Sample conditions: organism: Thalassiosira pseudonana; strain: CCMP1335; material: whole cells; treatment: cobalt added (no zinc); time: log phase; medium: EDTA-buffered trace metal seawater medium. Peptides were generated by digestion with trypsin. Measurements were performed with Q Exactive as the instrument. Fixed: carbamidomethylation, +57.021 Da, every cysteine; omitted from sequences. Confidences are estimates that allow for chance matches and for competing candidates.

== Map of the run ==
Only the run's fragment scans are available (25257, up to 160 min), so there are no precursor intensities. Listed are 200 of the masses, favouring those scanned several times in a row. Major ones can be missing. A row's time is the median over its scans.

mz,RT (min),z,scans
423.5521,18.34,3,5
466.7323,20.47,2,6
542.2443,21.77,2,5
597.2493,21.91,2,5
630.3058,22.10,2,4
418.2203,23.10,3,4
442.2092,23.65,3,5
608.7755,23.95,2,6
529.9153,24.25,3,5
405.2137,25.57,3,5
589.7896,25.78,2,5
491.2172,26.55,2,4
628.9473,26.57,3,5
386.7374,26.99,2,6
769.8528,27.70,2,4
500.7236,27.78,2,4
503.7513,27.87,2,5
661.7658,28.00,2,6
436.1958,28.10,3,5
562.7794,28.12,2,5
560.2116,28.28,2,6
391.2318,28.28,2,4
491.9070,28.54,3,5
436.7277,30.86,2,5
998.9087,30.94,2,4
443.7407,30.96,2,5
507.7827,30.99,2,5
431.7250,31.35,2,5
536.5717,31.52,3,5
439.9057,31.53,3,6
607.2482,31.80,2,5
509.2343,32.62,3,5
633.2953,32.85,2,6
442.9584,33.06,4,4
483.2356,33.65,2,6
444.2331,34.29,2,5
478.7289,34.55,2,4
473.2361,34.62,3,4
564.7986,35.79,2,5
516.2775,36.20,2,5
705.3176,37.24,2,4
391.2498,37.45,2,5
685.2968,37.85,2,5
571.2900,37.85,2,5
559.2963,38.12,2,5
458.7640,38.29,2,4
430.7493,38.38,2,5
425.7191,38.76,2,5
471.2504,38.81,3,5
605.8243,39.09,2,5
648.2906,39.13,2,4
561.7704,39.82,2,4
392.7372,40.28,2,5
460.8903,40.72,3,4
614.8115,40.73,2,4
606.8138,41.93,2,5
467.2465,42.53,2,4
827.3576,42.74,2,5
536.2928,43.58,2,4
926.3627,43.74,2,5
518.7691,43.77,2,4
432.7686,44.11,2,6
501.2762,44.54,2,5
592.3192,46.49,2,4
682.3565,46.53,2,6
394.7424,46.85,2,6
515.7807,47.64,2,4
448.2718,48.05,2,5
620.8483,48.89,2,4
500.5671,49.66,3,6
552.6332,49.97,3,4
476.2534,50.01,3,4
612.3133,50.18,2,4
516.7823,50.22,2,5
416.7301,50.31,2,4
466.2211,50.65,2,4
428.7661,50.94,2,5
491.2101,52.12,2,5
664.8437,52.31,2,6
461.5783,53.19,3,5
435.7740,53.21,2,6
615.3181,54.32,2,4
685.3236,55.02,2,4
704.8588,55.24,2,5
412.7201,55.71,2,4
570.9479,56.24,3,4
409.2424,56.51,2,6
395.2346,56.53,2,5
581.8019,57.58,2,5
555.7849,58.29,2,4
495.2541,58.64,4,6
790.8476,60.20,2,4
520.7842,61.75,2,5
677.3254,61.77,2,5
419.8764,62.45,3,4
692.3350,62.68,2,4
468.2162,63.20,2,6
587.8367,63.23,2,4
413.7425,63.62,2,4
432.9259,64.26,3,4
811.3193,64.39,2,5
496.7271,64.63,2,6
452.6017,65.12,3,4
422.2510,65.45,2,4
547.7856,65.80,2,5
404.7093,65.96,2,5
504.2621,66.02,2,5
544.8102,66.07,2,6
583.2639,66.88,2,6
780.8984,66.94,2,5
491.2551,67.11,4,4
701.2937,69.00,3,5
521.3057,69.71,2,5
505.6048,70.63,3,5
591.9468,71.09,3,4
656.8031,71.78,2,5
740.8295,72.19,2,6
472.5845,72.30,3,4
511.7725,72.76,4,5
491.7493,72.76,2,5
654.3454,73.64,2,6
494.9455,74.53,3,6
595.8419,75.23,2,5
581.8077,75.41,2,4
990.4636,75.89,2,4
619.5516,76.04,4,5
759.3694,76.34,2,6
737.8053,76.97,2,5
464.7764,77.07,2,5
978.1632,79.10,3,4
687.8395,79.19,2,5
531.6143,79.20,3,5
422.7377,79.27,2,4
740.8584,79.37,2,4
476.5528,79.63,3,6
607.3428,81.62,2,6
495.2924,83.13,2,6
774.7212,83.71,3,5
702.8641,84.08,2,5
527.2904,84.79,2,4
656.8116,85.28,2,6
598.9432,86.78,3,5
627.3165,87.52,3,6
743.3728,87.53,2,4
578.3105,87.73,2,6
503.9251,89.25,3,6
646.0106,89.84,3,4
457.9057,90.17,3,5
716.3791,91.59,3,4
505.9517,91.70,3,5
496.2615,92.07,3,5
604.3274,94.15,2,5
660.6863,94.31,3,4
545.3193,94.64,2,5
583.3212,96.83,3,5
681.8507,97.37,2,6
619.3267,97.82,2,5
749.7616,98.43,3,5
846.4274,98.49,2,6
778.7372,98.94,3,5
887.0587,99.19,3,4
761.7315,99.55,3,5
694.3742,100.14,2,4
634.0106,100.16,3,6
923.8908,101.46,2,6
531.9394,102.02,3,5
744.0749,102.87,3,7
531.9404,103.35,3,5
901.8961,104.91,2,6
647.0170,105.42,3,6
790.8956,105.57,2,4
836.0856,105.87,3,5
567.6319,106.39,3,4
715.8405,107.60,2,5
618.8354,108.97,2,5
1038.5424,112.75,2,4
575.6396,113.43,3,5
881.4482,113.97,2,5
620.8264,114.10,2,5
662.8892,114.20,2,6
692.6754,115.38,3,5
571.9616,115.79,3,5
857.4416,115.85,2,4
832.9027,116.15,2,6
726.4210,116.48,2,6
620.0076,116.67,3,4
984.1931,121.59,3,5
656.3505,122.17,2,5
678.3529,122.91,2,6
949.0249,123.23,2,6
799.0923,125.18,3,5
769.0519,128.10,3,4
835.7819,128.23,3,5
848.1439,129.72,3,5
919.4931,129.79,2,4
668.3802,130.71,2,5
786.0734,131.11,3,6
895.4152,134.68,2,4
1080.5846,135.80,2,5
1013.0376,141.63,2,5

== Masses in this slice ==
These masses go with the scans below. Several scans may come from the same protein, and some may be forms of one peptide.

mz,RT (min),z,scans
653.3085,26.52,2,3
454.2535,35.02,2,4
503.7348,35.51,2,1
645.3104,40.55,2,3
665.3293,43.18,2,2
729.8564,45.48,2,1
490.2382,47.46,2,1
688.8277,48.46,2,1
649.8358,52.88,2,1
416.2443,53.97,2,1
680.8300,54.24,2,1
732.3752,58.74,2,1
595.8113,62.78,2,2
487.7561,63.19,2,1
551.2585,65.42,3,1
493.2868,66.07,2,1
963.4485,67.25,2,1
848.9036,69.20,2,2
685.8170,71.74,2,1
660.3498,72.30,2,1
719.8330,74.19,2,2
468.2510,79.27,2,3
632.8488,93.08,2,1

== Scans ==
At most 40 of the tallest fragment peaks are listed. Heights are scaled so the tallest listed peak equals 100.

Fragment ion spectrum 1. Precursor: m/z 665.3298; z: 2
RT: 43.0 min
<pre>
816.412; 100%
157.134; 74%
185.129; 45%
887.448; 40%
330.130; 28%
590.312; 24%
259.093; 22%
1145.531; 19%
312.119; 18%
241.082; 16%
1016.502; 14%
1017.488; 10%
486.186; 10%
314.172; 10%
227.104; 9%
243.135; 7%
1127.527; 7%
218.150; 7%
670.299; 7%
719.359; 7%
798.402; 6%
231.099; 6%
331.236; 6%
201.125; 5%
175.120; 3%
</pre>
Fragment ions:
a2: 157.134
b2: 185.129
y2-NH3: 201.125
y2: 218.150
internal-PE: 227.104
internal-EE-CO: 231.099
internal-EE-H2O: 241.082
internal-IE: 243.135
internal-EE: 259.093
internal-EEA-H2O: 312.119
b3: 314.172
internal-EEA: 330.130
y3: 331.236
internal-PEGSD: 486.186
y6: 590.312
y7: 719.359
y8-H2O: 798.402
y8: 816.412
y9: 887.448
y11-H2O: 1127.527
y11: 1145.531
First choice: AIEEAPEGSDLAK
Conf.: 0.99
Source protein: Mitochondrial alternative oxidase (AOX2, B8CF38, Thalassiosira pseudonana)

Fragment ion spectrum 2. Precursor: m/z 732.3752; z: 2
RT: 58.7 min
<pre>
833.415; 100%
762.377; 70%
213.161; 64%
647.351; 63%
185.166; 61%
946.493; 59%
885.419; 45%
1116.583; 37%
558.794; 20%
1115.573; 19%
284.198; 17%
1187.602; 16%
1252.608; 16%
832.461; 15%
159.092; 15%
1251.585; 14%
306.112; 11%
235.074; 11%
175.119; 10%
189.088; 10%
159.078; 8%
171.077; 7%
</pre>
Fragment ions:
internal-AS: 159.078
internal-TS-H2O: 171.077
y1: 175.119
a2: 185.166
internal-TS: 189.088
b2: 213.161
internal-SM[Oxidation]: 235.074
b3: 284.198
internal-ASM[Oxidation]: 306.112
y6: 647.351
y7: 762.377
y8: 833.415
y9: 946.493
y12-CH4SO: 1187.602
First choice: VLASM[Oxidation]LADGNTSIR
Conf.: 0.90
Source protein: EF-hand domain-containing protein (THAPSDRAFT_8058, B8C8A3, Thalassiosira pseudonana)

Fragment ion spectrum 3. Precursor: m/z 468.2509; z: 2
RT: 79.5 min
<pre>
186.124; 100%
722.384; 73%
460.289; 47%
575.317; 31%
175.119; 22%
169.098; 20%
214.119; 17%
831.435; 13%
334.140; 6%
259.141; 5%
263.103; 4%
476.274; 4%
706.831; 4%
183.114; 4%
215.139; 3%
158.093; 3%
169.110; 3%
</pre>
Fragment ions:
y1-NH3: 158.093
y1: 175.119
a2: 186.124
b2: 214.119
internal-LT: 215.139
y2-NH3: 259.141
internal-FD: 263.103
internal-FDA: 334.140
y4: 460.289
y5: 575.317
y6: 722.384
First choice: NVFDALTR
Conf.: 0.98
Source protein: Oxoglutarate/malate translocator (THAPSDRAFT_26366, B8C9Q9, Thalassiosira pseudonana)

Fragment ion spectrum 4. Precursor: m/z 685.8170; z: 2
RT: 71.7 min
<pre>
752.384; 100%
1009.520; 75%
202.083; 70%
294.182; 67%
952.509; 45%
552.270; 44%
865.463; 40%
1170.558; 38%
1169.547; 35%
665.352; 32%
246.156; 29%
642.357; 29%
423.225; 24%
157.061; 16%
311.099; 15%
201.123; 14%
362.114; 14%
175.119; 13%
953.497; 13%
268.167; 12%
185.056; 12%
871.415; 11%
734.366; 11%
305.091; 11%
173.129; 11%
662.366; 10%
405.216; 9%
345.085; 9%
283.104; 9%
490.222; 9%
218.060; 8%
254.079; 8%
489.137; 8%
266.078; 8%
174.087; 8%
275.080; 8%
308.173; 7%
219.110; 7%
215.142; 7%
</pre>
Fragment ions:
internal-SL-CO: 173.129
a2: 174.087
b2-NH3: 185.056
internal-SL: 201.123
b2: 202.083
internal-CG: 218.060
internal-NC: 275.080
y2: 294.182
internal-CGS: 305.091
b3-NH3: 345.085
b3: 362.114
y3-H2O: 405.216
y3: 423.225
b5-NH3: 489.137
y4: 552.270
y5: 665.352
y6-H2O: 734.366
y6: 752.384
y7: 865.463
y8: 952.509
y9: 1009.520
y10: 1169.547
y10 13C: 1170.558
First choice: SNCGSLSIEEFK
Conf.: 0.99
Source protein: EF-hand domain-containing protein (THAPSDRAFT_8058, B8C8A3, Thalassiosira pseudonana)

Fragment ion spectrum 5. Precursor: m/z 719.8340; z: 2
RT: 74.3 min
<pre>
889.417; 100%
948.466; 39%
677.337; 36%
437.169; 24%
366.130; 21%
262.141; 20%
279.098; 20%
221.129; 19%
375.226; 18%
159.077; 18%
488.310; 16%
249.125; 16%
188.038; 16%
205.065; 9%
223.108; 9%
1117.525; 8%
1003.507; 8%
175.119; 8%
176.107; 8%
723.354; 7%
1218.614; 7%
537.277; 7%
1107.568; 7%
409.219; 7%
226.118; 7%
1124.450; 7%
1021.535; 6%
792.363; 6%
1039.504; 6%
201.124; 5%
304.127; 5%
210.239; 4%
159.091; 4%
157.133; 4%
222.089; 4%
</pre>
Fragment ions:
b2: 159.077
imm W: 159.091
y1: 175.119
internal-YD: 279.098
b3-H2O: 304.127
internal-SYD: 366.130
b4: 437.169
y6: 677.337
y7: 792.363
y8: 889.417
y10: 1117.525
First choice: ASYDLPDGATSWR
Conf.: 0.99
Source protein: RanBP2-type domain-containing protein (THAPSDRAFT_bd1772, B8LE27, Thalassiosira pseudonana)

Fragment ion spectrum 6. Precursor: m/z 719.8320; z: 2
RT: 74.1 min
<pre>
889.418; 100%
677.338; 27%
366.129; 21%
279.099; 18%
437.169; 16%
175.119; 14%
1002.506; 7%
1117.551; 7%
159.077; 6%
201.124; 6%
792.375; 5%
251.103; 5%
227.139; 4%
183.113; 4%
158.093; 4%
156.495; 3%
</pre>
Same precursor as scan 5 and at about the same time. Recurring here: scan 5's b2, b4, y1, y6, y7 and y8.
Fragment ions:
y1-NH3: 158.093
b2: 159.077
y1: 175.119
internal-SY: 251.103
internal-YD: 279.099
internal-SYD: 366.129
b4: 437.169
y6: 677.338
y7: 792.375
y8: 889.418
y9: 1002.506
First choice: ASYDLPDGATSWR
Conf.: 0.99
Source protein: RanBP2-type domain-containing protein (THAPSDRAFT_bd1772, B8LE27, Thalassiosira pseudonana)

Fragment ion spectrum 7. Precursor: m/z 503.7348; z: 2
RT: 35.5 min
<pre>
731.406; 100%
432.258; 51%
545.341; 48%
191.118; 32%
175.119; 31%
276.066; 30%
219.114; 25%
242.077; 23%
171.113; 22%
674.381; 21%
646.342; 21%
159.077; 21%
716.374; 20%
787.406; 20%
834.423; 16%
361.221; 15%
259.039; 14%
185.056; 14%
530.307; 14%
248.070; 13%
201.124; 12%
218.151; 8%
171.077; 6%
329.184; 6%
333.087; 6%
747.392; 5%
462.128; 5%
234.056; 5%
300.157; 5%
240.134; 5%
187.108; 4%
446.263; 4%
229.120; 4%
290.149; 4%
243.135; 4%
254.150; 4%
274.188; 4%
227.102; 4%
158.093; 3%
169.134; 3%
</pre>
Fragment ions:
y1-NH3: 158.093
internal-AS: 159.077
y1: 175.119
internal-SV: 187.108
internal-EI: 243.135
a2: 248.070
y2: 274.188
b2: 276.066
internal-GEI: 300.157
y6-NH3^2: 329.184
b3: 333.087
y3: 361.221
y4: 432.258
b4: 462.128
y5: 545.341
y6: 674.381
y7: 731.406
First choice: DCGEIASVR
Conf.: 0.99
Source protein: RRM domain-containing protein (THAPS_38136, B5YM24, Thalassiosira pseudonana)
Likely interfering peptide: GLSTAEVEAK [z=2] - b2 171.113, y2 218.151, y4 446.263, y6 646.342, y7 747.392, y8 834.423

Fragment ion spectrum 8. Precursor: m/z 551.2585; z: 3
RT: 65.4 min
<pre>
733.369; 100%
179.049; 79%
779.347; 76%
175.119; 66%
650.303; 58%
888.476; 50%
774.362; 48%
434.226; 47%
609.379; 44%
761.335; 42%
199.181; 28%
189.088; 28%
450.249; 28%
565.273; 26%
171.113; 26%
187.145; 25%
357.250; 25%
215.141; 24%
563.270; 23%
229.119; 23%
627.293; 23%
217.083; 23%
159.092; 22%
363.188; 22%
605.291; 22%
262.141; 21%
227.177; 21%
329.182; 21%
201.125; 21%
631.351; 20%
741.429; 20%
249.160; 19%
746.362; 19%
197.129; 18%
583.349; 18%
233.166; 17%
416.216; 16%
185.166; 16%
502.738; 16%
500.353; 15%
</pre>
Fragment ions:
y2: 262.141
y3: 363.188
y4-H2O: 416.216
y4: 434.226
y5: 563.270
b6: 627.293
y6: 650.303
a7: 746.362
y7-H2O: 761.335
b7: 774.362
y7: 779.347
First choice: GFGHVEFVESEATDK
Conf.: 0.99
Source protein: RRM domain-containing protein (THAPS_38136, B5YM24, Thalassiosira pseudonana)

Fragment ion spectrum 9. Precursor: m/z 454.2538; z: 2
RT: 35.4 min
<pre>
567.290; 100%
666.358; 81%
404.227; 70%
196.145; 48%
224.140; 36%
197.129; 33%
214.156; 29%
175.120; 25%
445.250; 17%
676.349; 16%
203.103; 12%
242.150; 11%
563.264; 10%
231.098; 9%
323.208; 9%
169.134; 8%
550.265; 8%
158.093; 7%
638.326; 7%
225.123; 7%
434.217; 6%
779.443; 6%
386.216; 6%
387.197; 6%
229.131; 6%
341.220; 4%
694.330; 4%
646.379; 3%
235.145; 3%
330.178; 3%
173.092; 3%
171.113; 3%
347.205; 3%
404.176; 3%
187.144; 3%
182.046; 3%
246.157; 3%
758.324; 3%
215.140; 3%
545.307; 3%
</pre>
Fragment ions:
y1-NH3: 158.093
internal-TA: 173.092
y1: 175.120
a2: 214.156
b2-H2O: 224.140
b2-NH3: 225.123
y2-NH3: 229.131
b2: 242.150
y2: 246.157
b3-H2O: 323.208
y3-NH3: 330.178
b3: 341.220
y3: 347.205
y4-H2O: 386.216
y4-NH3: 387.197
y4: 404.227
precursor-H2O^2: 445.250
y5-NH3: 550.265
y5: 567.290
y6: 666.358
y7: 779.443
First choice: QLVYGTAR
Conf.: 0.99
Source protein: Oxoglutarate/malate translocator (THAPSDRAFT_26366, B8C9Q9, Thalassiosira pseudonana)

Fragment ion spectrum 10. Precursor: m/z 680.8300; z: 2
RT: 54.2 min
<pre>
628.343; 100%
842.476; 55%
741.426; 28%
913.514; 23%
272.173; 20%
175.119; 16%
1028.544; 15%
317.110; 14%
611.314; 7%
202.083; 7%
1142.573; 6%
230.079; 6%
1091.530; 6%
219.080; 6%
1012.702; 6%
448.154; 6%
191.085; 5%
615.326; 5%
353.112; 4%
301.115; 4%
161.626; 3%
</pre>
Fragment ions:
y1: 175.119
a2: 191.085
internal-SN: 202.083
b2: 219.080
internal-ND: 230.079
internal-NDA: 301.115
internal-SND: 317.110
b4: 448.154
y5-NH3: 611.314
y5: 628.343
y6: 741.426
y7: 842.476
y8: 913.514
y9: 1028.544
y10: 1142.573
First choice: MSNDATLPLNER
Conf.: 0.99
Source protein: Mitochondrial carrier protein (THAPSDRAFT_20731, B8BQD1, Thalassiosira pseudonana)

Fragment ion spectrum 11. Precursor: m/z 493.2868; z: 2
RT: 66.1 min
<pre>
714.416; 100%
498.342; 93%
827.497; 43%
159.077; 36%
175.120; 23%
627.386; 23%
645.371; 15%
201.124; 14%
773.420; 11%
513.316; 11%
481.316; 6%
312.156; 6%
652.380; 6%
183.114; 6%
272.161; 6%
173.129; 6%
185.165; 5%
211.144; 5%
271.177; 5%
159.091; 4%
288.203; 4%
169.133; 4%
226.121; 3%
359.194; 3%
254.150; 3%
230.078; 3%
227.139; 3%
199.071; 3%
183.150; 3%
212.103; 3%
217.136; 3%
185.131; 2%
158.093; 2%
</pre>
Fragment ions:
y1-NH3: 158.093
b2: 159.077
internal-LS-CO: 173.129
y1: 175.120
internal-LS-H2O: 183.114
internal-PL-CO: 183.150
internal-AL: 185.131
internal-LS: 201.124
internal-PL: 211.144
b3-H2O: 254.150
y2-NH3: 271.177
b3: 272.161
y2: 288.203
b4: 359.194
y4-NH3: 481.316
y4: 498.342
y5: 627.386
y6: 714.416
y7: 827.497
First choice: SALSEPLLR
Conf.: 0.99
Source protein: EF-hand domain-containing protein (THAPSDRAFT_8058, B8C8A3, Thalassiosira pseudonana)

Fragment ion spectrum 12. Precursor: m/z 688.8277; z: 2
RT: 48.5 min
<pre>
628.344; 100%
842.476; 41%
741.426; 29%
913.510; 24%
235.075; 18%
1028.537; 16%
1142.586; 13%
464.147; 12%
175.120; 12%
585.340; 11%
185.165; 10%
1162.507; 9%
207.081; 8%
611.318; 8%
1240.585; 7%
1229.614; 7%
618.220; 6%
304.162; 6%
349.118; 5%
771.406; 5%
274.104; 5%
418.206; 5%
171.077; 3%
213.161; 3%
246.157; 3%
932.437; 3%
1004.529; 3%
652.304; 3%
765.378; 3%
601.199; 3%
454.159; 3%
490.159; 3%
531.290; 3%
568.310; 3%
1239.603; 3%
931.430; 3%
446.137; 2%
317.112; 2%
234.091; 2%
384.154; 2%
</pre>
Compared with scan 10, this peptide measures about 16.00 Da heavier. The peaks in common include scan 10's y1, y5, y6, y7, y8, y9 and y10. Shifted by that mass: scan 10's b2 to 235.075, b4 to 464.147.
Fragment ions:
b2-CH4SO: 171.077
y1: 175.120
a2: 207.081
b2: 235.075
y2: 304.162
internal-SND: 317.112
b3: 349.118
y3: 418.206
b4-H2O: 446.137
b4: 464.147
y4: 531.290
y5-NH3: 611.318
b6-H2O: 618.220
y5: 628.344
y6: 741.426
y7: 842.476
y8: 913.510
y9: 1028.537
y10: 1142.586
y11: 1229.614
First choice: M[Oxidation]SNDATLPLNER
Conf.: 0.99
Source protein: Mitochondrial carrier protein (THAPSDRAFT_20731, B8BQD1, Thalassiosira pseudonana)

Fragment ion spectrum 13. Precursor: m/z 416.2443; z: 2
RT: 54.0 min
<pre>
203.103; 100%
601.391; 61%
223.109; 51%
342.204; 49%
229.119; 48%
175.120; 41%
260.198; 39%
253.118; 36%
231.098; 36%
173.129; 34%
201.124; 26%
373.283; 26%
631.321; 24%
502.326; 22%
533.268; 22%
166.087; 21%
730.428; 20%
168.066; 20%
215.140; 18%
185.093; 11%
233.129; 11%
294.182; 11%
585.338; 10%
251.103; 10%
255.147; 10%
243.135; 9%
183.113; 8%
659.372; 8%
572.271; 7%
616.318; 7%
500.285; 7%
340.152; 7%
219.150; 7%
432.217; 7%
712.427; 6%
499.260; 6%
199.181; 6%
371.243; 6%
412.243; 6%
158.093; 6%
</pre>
Fragment ions:
a2: 203.103
b2: 231.098
y2: 260.198
internal-VEL: 342.204
y3: 373.283
y4: 502.326
y5: 601.391
y6-H2O: 712.427
y6: 730.428
First choice: TEVELLK
Conf.: 0.95

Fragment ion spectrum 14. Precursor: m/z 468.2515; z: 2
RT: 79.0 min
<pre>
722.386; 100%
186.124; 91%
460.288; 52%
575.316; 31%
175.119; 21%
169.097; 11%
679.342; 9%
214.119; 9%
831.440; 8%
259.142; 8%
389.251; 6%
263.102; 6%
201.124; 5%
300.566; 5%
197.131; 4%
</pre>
Same precursor as scan 3. The peaks in common include scan 3's b2, y1, y4, y5 and y6.
Fragment ions:
y1: 175.119
a2: 186.124
b2: 214.119
y2-NH3: 259.142
internal-FD: 263.102
y3: 389.251
y4: 460.288
y5: 575.316
y6: 722.386
First choice: NVFDALTR
Conf.: 0.99
Source protein: Oxoglutarate/malate translocator (THAPSDRAFT_26366, B8C9Q9, Thalassiosira pseudonana)

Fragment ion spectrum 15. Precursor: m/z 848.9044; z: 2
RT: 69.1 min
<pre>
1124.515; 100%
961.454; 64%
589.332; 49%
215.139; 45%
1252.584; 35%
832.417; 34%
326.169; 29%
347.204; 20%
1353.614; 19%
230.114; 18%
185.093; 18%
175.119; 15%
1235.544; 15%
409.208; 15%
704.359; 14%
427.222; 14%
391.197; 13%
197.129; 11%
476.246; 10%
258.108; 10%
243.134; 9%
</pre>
Fragment ions:
y1: 175.119
a2: 215.139
internal-TQ: 230.114
b2: 243.134
internal-EQ: 258.108
b3-H2O: 326.169
y3: 347.204
b4-H2O: 427.222
y4: 476.246
y5: 589.332
y6: 704.359
y7: 832.417
y8: 961.454
y9: 1124.515
y10-NH3: 1235.544
y10: 1252.584
y11: 1353.614
First choice: ELTTQYEQDLETAR
Conf.: 0.99
Source protein: ATP synthase subunit b', chloroplastic (atpF2, A0T0P1, Thalassiosira pseudonana)

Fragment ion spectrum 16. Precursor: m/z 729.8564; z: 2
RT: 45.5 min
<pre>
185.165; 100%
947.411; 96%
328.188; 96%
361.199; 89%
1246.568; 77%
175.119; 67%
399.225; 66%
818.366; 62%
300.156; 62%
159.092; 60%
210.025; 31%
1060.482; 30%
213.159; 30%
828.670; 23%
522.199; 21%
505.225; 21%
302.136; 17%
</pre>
Fragment ions:
a2: 185.165
b2: 213.159
internal-DAI: 300.156
y3-NH3: 302.136
b3: 328.188
b4: 399.225
y5: 505.225
y8: 818.366
y9: 947.411
y10: 1060.482
y12: 1246.568
First choice: LVDAIEANQADDGK
Conf.: 0.90
Source protein: NAD(P)-binding domain-containing protein (THAPSDRAFT_8672, B8LBP8, Thalassiosira pseudonana)

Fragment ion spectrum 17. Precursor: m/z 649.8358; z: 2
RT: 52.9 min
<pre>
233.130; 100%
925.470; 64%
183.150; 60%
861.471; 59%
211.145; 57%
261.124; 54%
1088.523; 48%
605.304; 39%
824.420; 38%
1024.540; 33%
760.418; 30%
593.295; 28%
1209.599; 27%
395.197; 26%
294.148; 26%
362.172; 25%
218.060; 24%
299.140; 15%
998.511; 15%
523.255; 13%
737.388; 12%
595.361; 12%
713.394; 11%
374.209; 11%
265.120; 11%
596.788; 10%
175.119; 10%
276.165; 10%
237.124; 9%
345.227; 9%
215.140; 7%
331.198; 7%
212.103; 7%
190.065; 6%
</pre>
Fragment ions:
a2: 183.150
b2: 211.145
internal-TL: 215.140
internal-PY-CO: 233.130
internal-YT-CO: 237.124
internal-PY: 261.124
internal-YT: 265.120
y2: 294.148
y3-CH4SO: 331.198
internal-PYT: 362.172
b3: 374.209
y3: 395.197
y4: 523.255
y10^2: 593.295
y6: 737.388
y7-CH4SO: 760.418
y7: 824.420
y8-CH4SO: 861.471
y8: 925.470
y9: 1088.523
First choice: LPYTSTLQTM[Oxidation]K
Conf.: 0.99
Source protein: Mitochondrial carrier protein (THAPSDRAFT_20731, B8BQD1, Thalassiosira pseudonana)

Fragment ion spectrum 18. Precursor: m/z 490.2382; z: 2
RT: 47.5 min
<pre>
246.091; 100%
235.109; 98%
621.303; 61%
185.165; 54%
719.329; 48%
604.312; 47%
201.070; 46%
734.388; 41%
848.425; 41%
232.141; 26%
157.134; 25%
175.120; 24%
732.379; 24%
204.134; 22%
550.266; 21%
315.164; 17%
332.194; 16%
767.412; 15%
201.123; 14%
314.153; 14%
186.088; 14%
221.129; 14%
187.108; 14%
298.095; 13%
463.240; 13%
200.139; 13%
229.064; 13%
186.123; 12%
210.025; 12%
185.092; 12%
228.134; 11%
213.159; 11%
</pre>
Fragment ions:
y2-H2O: 186.123
y2-NH3: 187.108
y2: 204.134
b2-NH3: 229.064
b2: 246.091
y3-NH3: 315.164
y3: 332.194
y5: 550.266
y6: 621.303
y7: 734.388
y8: 848.425
First choice: MNLASMQGK
Conf.: 0.99
Source protein: Mitochondrial carrier protein (THAPSDRAFT_20731, B8BQD1, Thalassiosira pseudonana)

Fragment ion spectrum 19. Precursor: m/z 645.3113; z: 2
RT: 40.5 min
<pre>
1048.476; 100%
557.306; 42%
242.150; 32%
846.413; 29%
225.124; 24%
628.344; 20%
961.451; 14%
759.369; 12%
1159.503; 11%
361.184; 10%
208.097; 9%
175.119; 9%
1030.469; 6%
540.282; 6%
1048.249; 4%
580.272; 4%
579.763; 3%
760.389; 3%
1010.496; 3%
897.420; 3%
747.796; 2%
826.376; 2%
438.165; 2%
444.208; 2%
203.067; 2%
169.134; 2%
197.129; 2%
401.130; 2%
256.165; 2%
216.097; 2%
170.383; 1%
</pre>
Fragment ions:
internal-PV-CO: 169.134
y1: 175.119
internal-PV: 197.129
internal-SD: 203.067
internal-QS: 216.097
b2-NH3: 225.124
b2: 242.150
y3: 361.184
b4: 444.208
y5-NH3: 540.282
y5: 557.306
y11-H2O^2: 579.763
y6: 628.344
y8: 846.413
y9: 961.451
y10-H2O: 1030.469
y10: 1048.476
y11-NH3: 1159.503
First choice: LQSDSMAPVGER
Conf.: 0.99
Source protein: Oxoglutarate/malate translocator (THAPSDRAFT_26366, B8C9Q9, Thalassiosira pseudonana)

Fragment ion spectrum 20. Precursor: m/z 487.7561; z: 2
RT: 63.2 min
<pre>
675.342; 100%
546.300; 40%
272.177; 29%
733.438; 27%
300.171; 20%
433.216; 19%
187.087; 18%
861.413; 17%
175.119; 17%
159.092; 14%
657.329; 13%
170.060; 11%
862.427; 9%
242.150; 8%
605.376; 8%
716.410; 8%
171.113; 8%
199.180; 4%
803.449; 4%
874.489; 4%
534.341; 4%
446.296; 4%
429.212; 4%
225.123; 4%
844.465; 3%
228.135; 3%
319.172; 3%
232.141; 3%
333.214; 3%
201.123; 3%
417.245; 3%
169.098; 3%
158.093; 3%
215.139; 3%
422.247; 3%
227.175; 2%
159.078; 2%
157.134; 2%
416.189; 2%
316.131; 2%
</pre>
Fragment ions:
y1-NH3: 158.093
imm W: 159.092
y1: 175.119
internal-IN: 228.135
y2: 232.141
a2: 272.177
b2: 300.171
internal-WE: 316.131
y3: 319.172
y4-NH3: 416.189
b3: 429.212
y4: 433.216
y5: 546.300
y6-H2O: 657.329
y6: 675.342
y7: 861.413
First choice: LWEINSGR
Conf.: 0.99
Source protein: Guanine nucleotide binding protein beta subunit-like protein (THAPSDRAFT_26063, B8BQ72, Thalassiosira pseudonana)

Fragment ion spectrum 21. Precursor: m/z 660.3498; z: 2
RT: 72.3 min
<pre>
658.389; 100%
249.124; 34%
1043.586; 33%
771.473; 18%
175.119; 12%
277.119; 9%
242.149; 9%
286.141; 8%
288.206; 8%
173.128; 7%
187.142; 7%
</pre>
Fragment ions:
y1: 175.119
internal-QL: 242.149
a2: 249.124
b2: 277.119
y2: 288.206
y6: 658.389
y7: 771.473
y10: 1043.586
First choice: FEGSQLPSSVLR
Conf.: 0.90
Source protein: Receptor mediated endocytosis protein-like protein (THAPSDRAFT_24736, B8CBW3, Thalassiosira pseudonana)

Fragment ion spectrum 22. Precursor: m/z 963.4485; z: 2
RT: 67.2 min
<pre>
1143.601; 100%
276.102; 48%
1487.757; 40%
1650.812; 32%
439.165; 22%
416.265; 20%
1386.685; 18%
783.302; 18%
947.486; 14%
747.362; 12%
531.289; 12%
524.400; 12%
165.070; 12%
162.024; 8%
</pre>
Fragment ions:
b2: 276.102
y3: 416.265
b3: 439.165
y4: 531.289
y6: 747.362
b6: 783.302
y8: 947.486
y10: 1143.601
y12: 1386.685
y13: 1487.757
y14: 1650.812
First choice: M[Oxidation]QYTNEPVSITDDQLR
Conf.: 0.99
Source protein: Peptidase A1 domain-containing protein (THAPSDRAFT_22305, B8BZK8, Thalassiosira pseudonana)

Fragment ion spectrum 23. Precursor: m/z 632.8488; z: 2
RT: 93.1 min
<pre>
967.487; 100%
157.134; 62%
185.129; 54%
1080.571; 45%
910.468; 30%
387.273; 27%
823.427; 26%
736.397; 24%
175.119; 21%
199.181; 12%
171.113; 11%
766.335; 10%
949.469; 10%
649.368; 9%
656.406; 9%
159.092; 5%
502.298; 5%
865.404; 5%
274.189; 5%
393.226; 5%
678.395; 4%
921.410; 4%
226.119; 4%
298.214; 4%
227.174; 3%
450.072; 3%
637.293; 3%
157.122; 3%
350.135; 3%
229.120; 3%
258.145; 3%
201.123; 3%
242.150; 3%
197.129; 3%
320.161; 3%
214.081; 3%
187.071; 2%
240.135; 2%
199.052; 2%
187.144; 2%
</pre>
Fragment ions:
a2: 157.134
internal-LG: 171.113
y1: 175.119
b2: 185.129
internal-LL-CO: 199.181
internal-DL-CO: 201.123
internal-LL: 227.174
internal-DL: 229.120
internal-LGS-H2O: 240.135
internal-LGS: 258.145
y2: 274.189
b3: 298.214
internal-SFD: 350.135
y3: 387.273
y4: 502.298
y5: 649.368
y6: 736.397
y7: 823.427
y8: 910.468
y9-H2O: 949.469
y9: 967.487
y10: 1080.571
First choice: ALLGSSSFDLVR
Conf.: 0.99
Source protein: Sugar phosphate transporter domain-containing protein (Tpt6, B8BVI8, Thalassiosira pseudonana)

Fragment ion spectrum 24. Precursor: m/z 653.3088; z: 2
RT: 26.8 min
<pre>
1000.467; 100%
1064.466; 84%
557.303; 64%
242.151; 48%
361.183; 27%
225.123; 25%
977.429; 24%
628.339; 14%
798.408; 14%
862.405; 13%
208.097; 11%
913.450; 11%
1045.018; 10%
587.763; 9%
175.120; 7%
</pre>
Compared with scan 19, the neutral mass is about 16.00 Da heavier. Shared peaks include that scan's b2, y1, y3, y5 and y6. Shifted by that mass: scan 19's y8 to 862.405, y9 to 977.429, y10 to 1064.466.
Fragment ions:
y1: 175.120
b2-NH3: 225.123
b2: 242.151
y3: 361.183
y5: 557.303
y11-H2O^2: 587.763
y6: 628.339
y8-CH4SO: 798.408
y8: 862.405
y9: 977.429
y10-CH4SO: 1000.467
y10: 1064.466
First choice: LQSDSM[Oxidation]APVGER
Conf.: 0.99
Source protein: Oxoglutarate/malate translocator (THAPSDRAFT_26366, B8C9Q9, Thalassiosira pseudonana)

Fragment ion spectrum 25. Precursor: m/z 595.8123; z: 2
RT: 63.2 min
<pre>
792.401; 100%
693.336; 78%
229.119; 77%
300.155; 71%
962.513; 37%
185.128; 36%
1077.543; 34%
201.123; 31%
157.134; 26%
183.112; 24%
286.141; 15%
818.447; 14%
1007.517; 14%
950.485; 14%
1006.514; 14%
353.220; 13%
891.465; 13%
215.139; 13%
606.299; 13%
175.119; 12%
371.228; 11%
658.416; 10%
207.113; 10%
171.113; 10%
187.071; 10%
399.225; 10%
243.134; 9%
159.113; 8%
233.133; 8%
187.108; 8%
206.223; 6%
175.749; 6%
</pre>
Fragment ions:
internal-LA-CO: 157.134
internal-VS-CO: 159.113
internal-AV: 171.113
y1: 175.119
internal-LA: 185.128
internal-DA: 187.071
internal-VS: 187.108
a2: 201.123
b2: 229.119
internal-DAV: 286.141
b3: 300.155
a4: 371.228
b4: 399.225
y5: 606.299
y6: 693.336
y7: 792.401
y8: 891.465
y9: 962.513
y10: 1077.543
First choice: IDAVVSCLASR
Conf.: 0.99
Source protein: Divinyl chlorophyllide a 8-vinyl-reductase, chloroplastic (THAPSDRAFT_270316, B8BXU7, Thalassiosira pseudonana)

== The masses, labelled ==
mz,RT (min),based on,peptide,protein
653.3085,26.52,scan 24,LQSDSM[Oxidation]APVGER,Oxoglutarate/malate translocator (B8C9Q9)
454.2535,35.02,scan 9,QLVYGTAR,Oxoglutarate/malate translocator (B8C9Q9)
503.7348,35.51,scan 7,DCGEIASVR,RRM domain-containing protein (B5YM24)
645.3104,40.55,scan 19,LQSDSMAPVGER,Oxoglutarate/malate translocator (B8C9Q9)
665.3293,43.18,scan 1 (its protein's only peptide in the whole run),AIEEAPEGSDLAK,AOX2 (rests on one peptide)
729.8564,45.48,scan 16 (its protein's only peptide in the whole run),LVDAIEANQADDGK,NAD(P)-binding domain-containing protein (B8LBP8) (rests on one peptide)
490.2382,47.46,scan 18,MNLASMQGK,Mitochondrial carrier protein (B8BQD1)
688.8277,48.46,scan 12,M[Oxidation]SNDATLPLNER,Mitochondrial carrier protein (B8BQD1)
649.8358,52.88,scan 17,LPYTSTLQTM[Oxidation]K,Mitochondrial carrier protein (B8BQD1)
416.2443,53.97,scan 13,TEVELLK,-
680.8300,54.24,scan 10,MSNDATLPLNER,Mitochondrial carrier protein (B8BQD1)
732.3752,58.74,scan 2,VLASM[Oxidation]LADGNTSIR,EF-hand domain-containing protein (B8C8A3)
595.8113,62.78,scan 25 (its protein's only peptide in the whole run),IDAVVSCLASR,"Divinyl chlorophyllide a 8-vinyl-reductase, chloroplastic (B8BXU7) (rests on one peptide)"
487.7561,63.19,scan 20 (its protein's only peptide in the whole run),LWEINSGR,Guanine nucleotide binding protein beta subunit-like protein (B8BQ72) (rests on one peptide)
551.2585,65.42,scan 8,GFGHVEFVESEATDK,RRM domain-containing protein (B5YM24)
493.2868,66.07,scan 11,SALSEPLLR,EF-hand domain-containing protein (B8C8A3)
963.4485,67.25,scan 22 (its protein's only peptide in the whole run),M[Oxidation]QYTNEPVSITDDQLR,Peptidase A1 domain-containing protein (B8BZK8) (rests on one peptide)
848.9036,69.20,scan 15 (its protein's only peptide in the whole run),ELTTQYEQDLETAR,atpF2 (rests on one peptide)
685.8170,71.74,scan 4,SNCGSLSIEEFK,EF-hand domain-containing protein (B8C8A3)
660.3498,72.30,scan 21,FEGSQLPSSVLR,Receptor mediated endocytosis protein-like protein (B8CBW3)
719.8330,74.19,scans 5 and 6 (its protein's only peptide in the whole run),ASYDLPDGATSWR,RanBP2-type domain-containing protein (B8LE27) (rests on one peptide)
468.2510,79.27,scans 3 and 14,NVFDALTR,Oxoglutarate/malate translocator (B8C9Q9)
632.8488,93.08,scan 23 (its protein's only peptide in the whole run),ALLGSSSFDLVR,Tpt6 (rests on one peptide)

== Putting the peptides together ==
- Scans 2, 4 and 11: 3 peptides of EF-hand domain-containing protein (THAPSDRAFT_8058, B8C8A3, Thalassiosira pseudonana). These scans cover residues 137-150, 281-289 and 298-309 of its 368 residues.
- Scans 3, 9, 14, 19 and 24: 3 peptides of Oxoglutarate/malate translocator (THAPSDRAFT_26366, B8C9Q9, Thalassiosira pseudonana). These scans cover residues 80-87, 137-148 and 153-160 of its 311 residues.
- Scans 7 and 8: 2 peptides of RRM domain-containing protein (THAPS_38136, B5YM24, Thalassiosira pseudonana). These scans cover residues 23-31 and 43-57 of its 76 residues.
- Scans 10, 12, 17 and 18: 3 peptides of Mitochondrial carrier protein (THAPSDRAFT_20731, B8BQD1, Thalassiosira pseudonana). These scans cover residues 47-55, 137-148 and 250-260 of its 305 residues.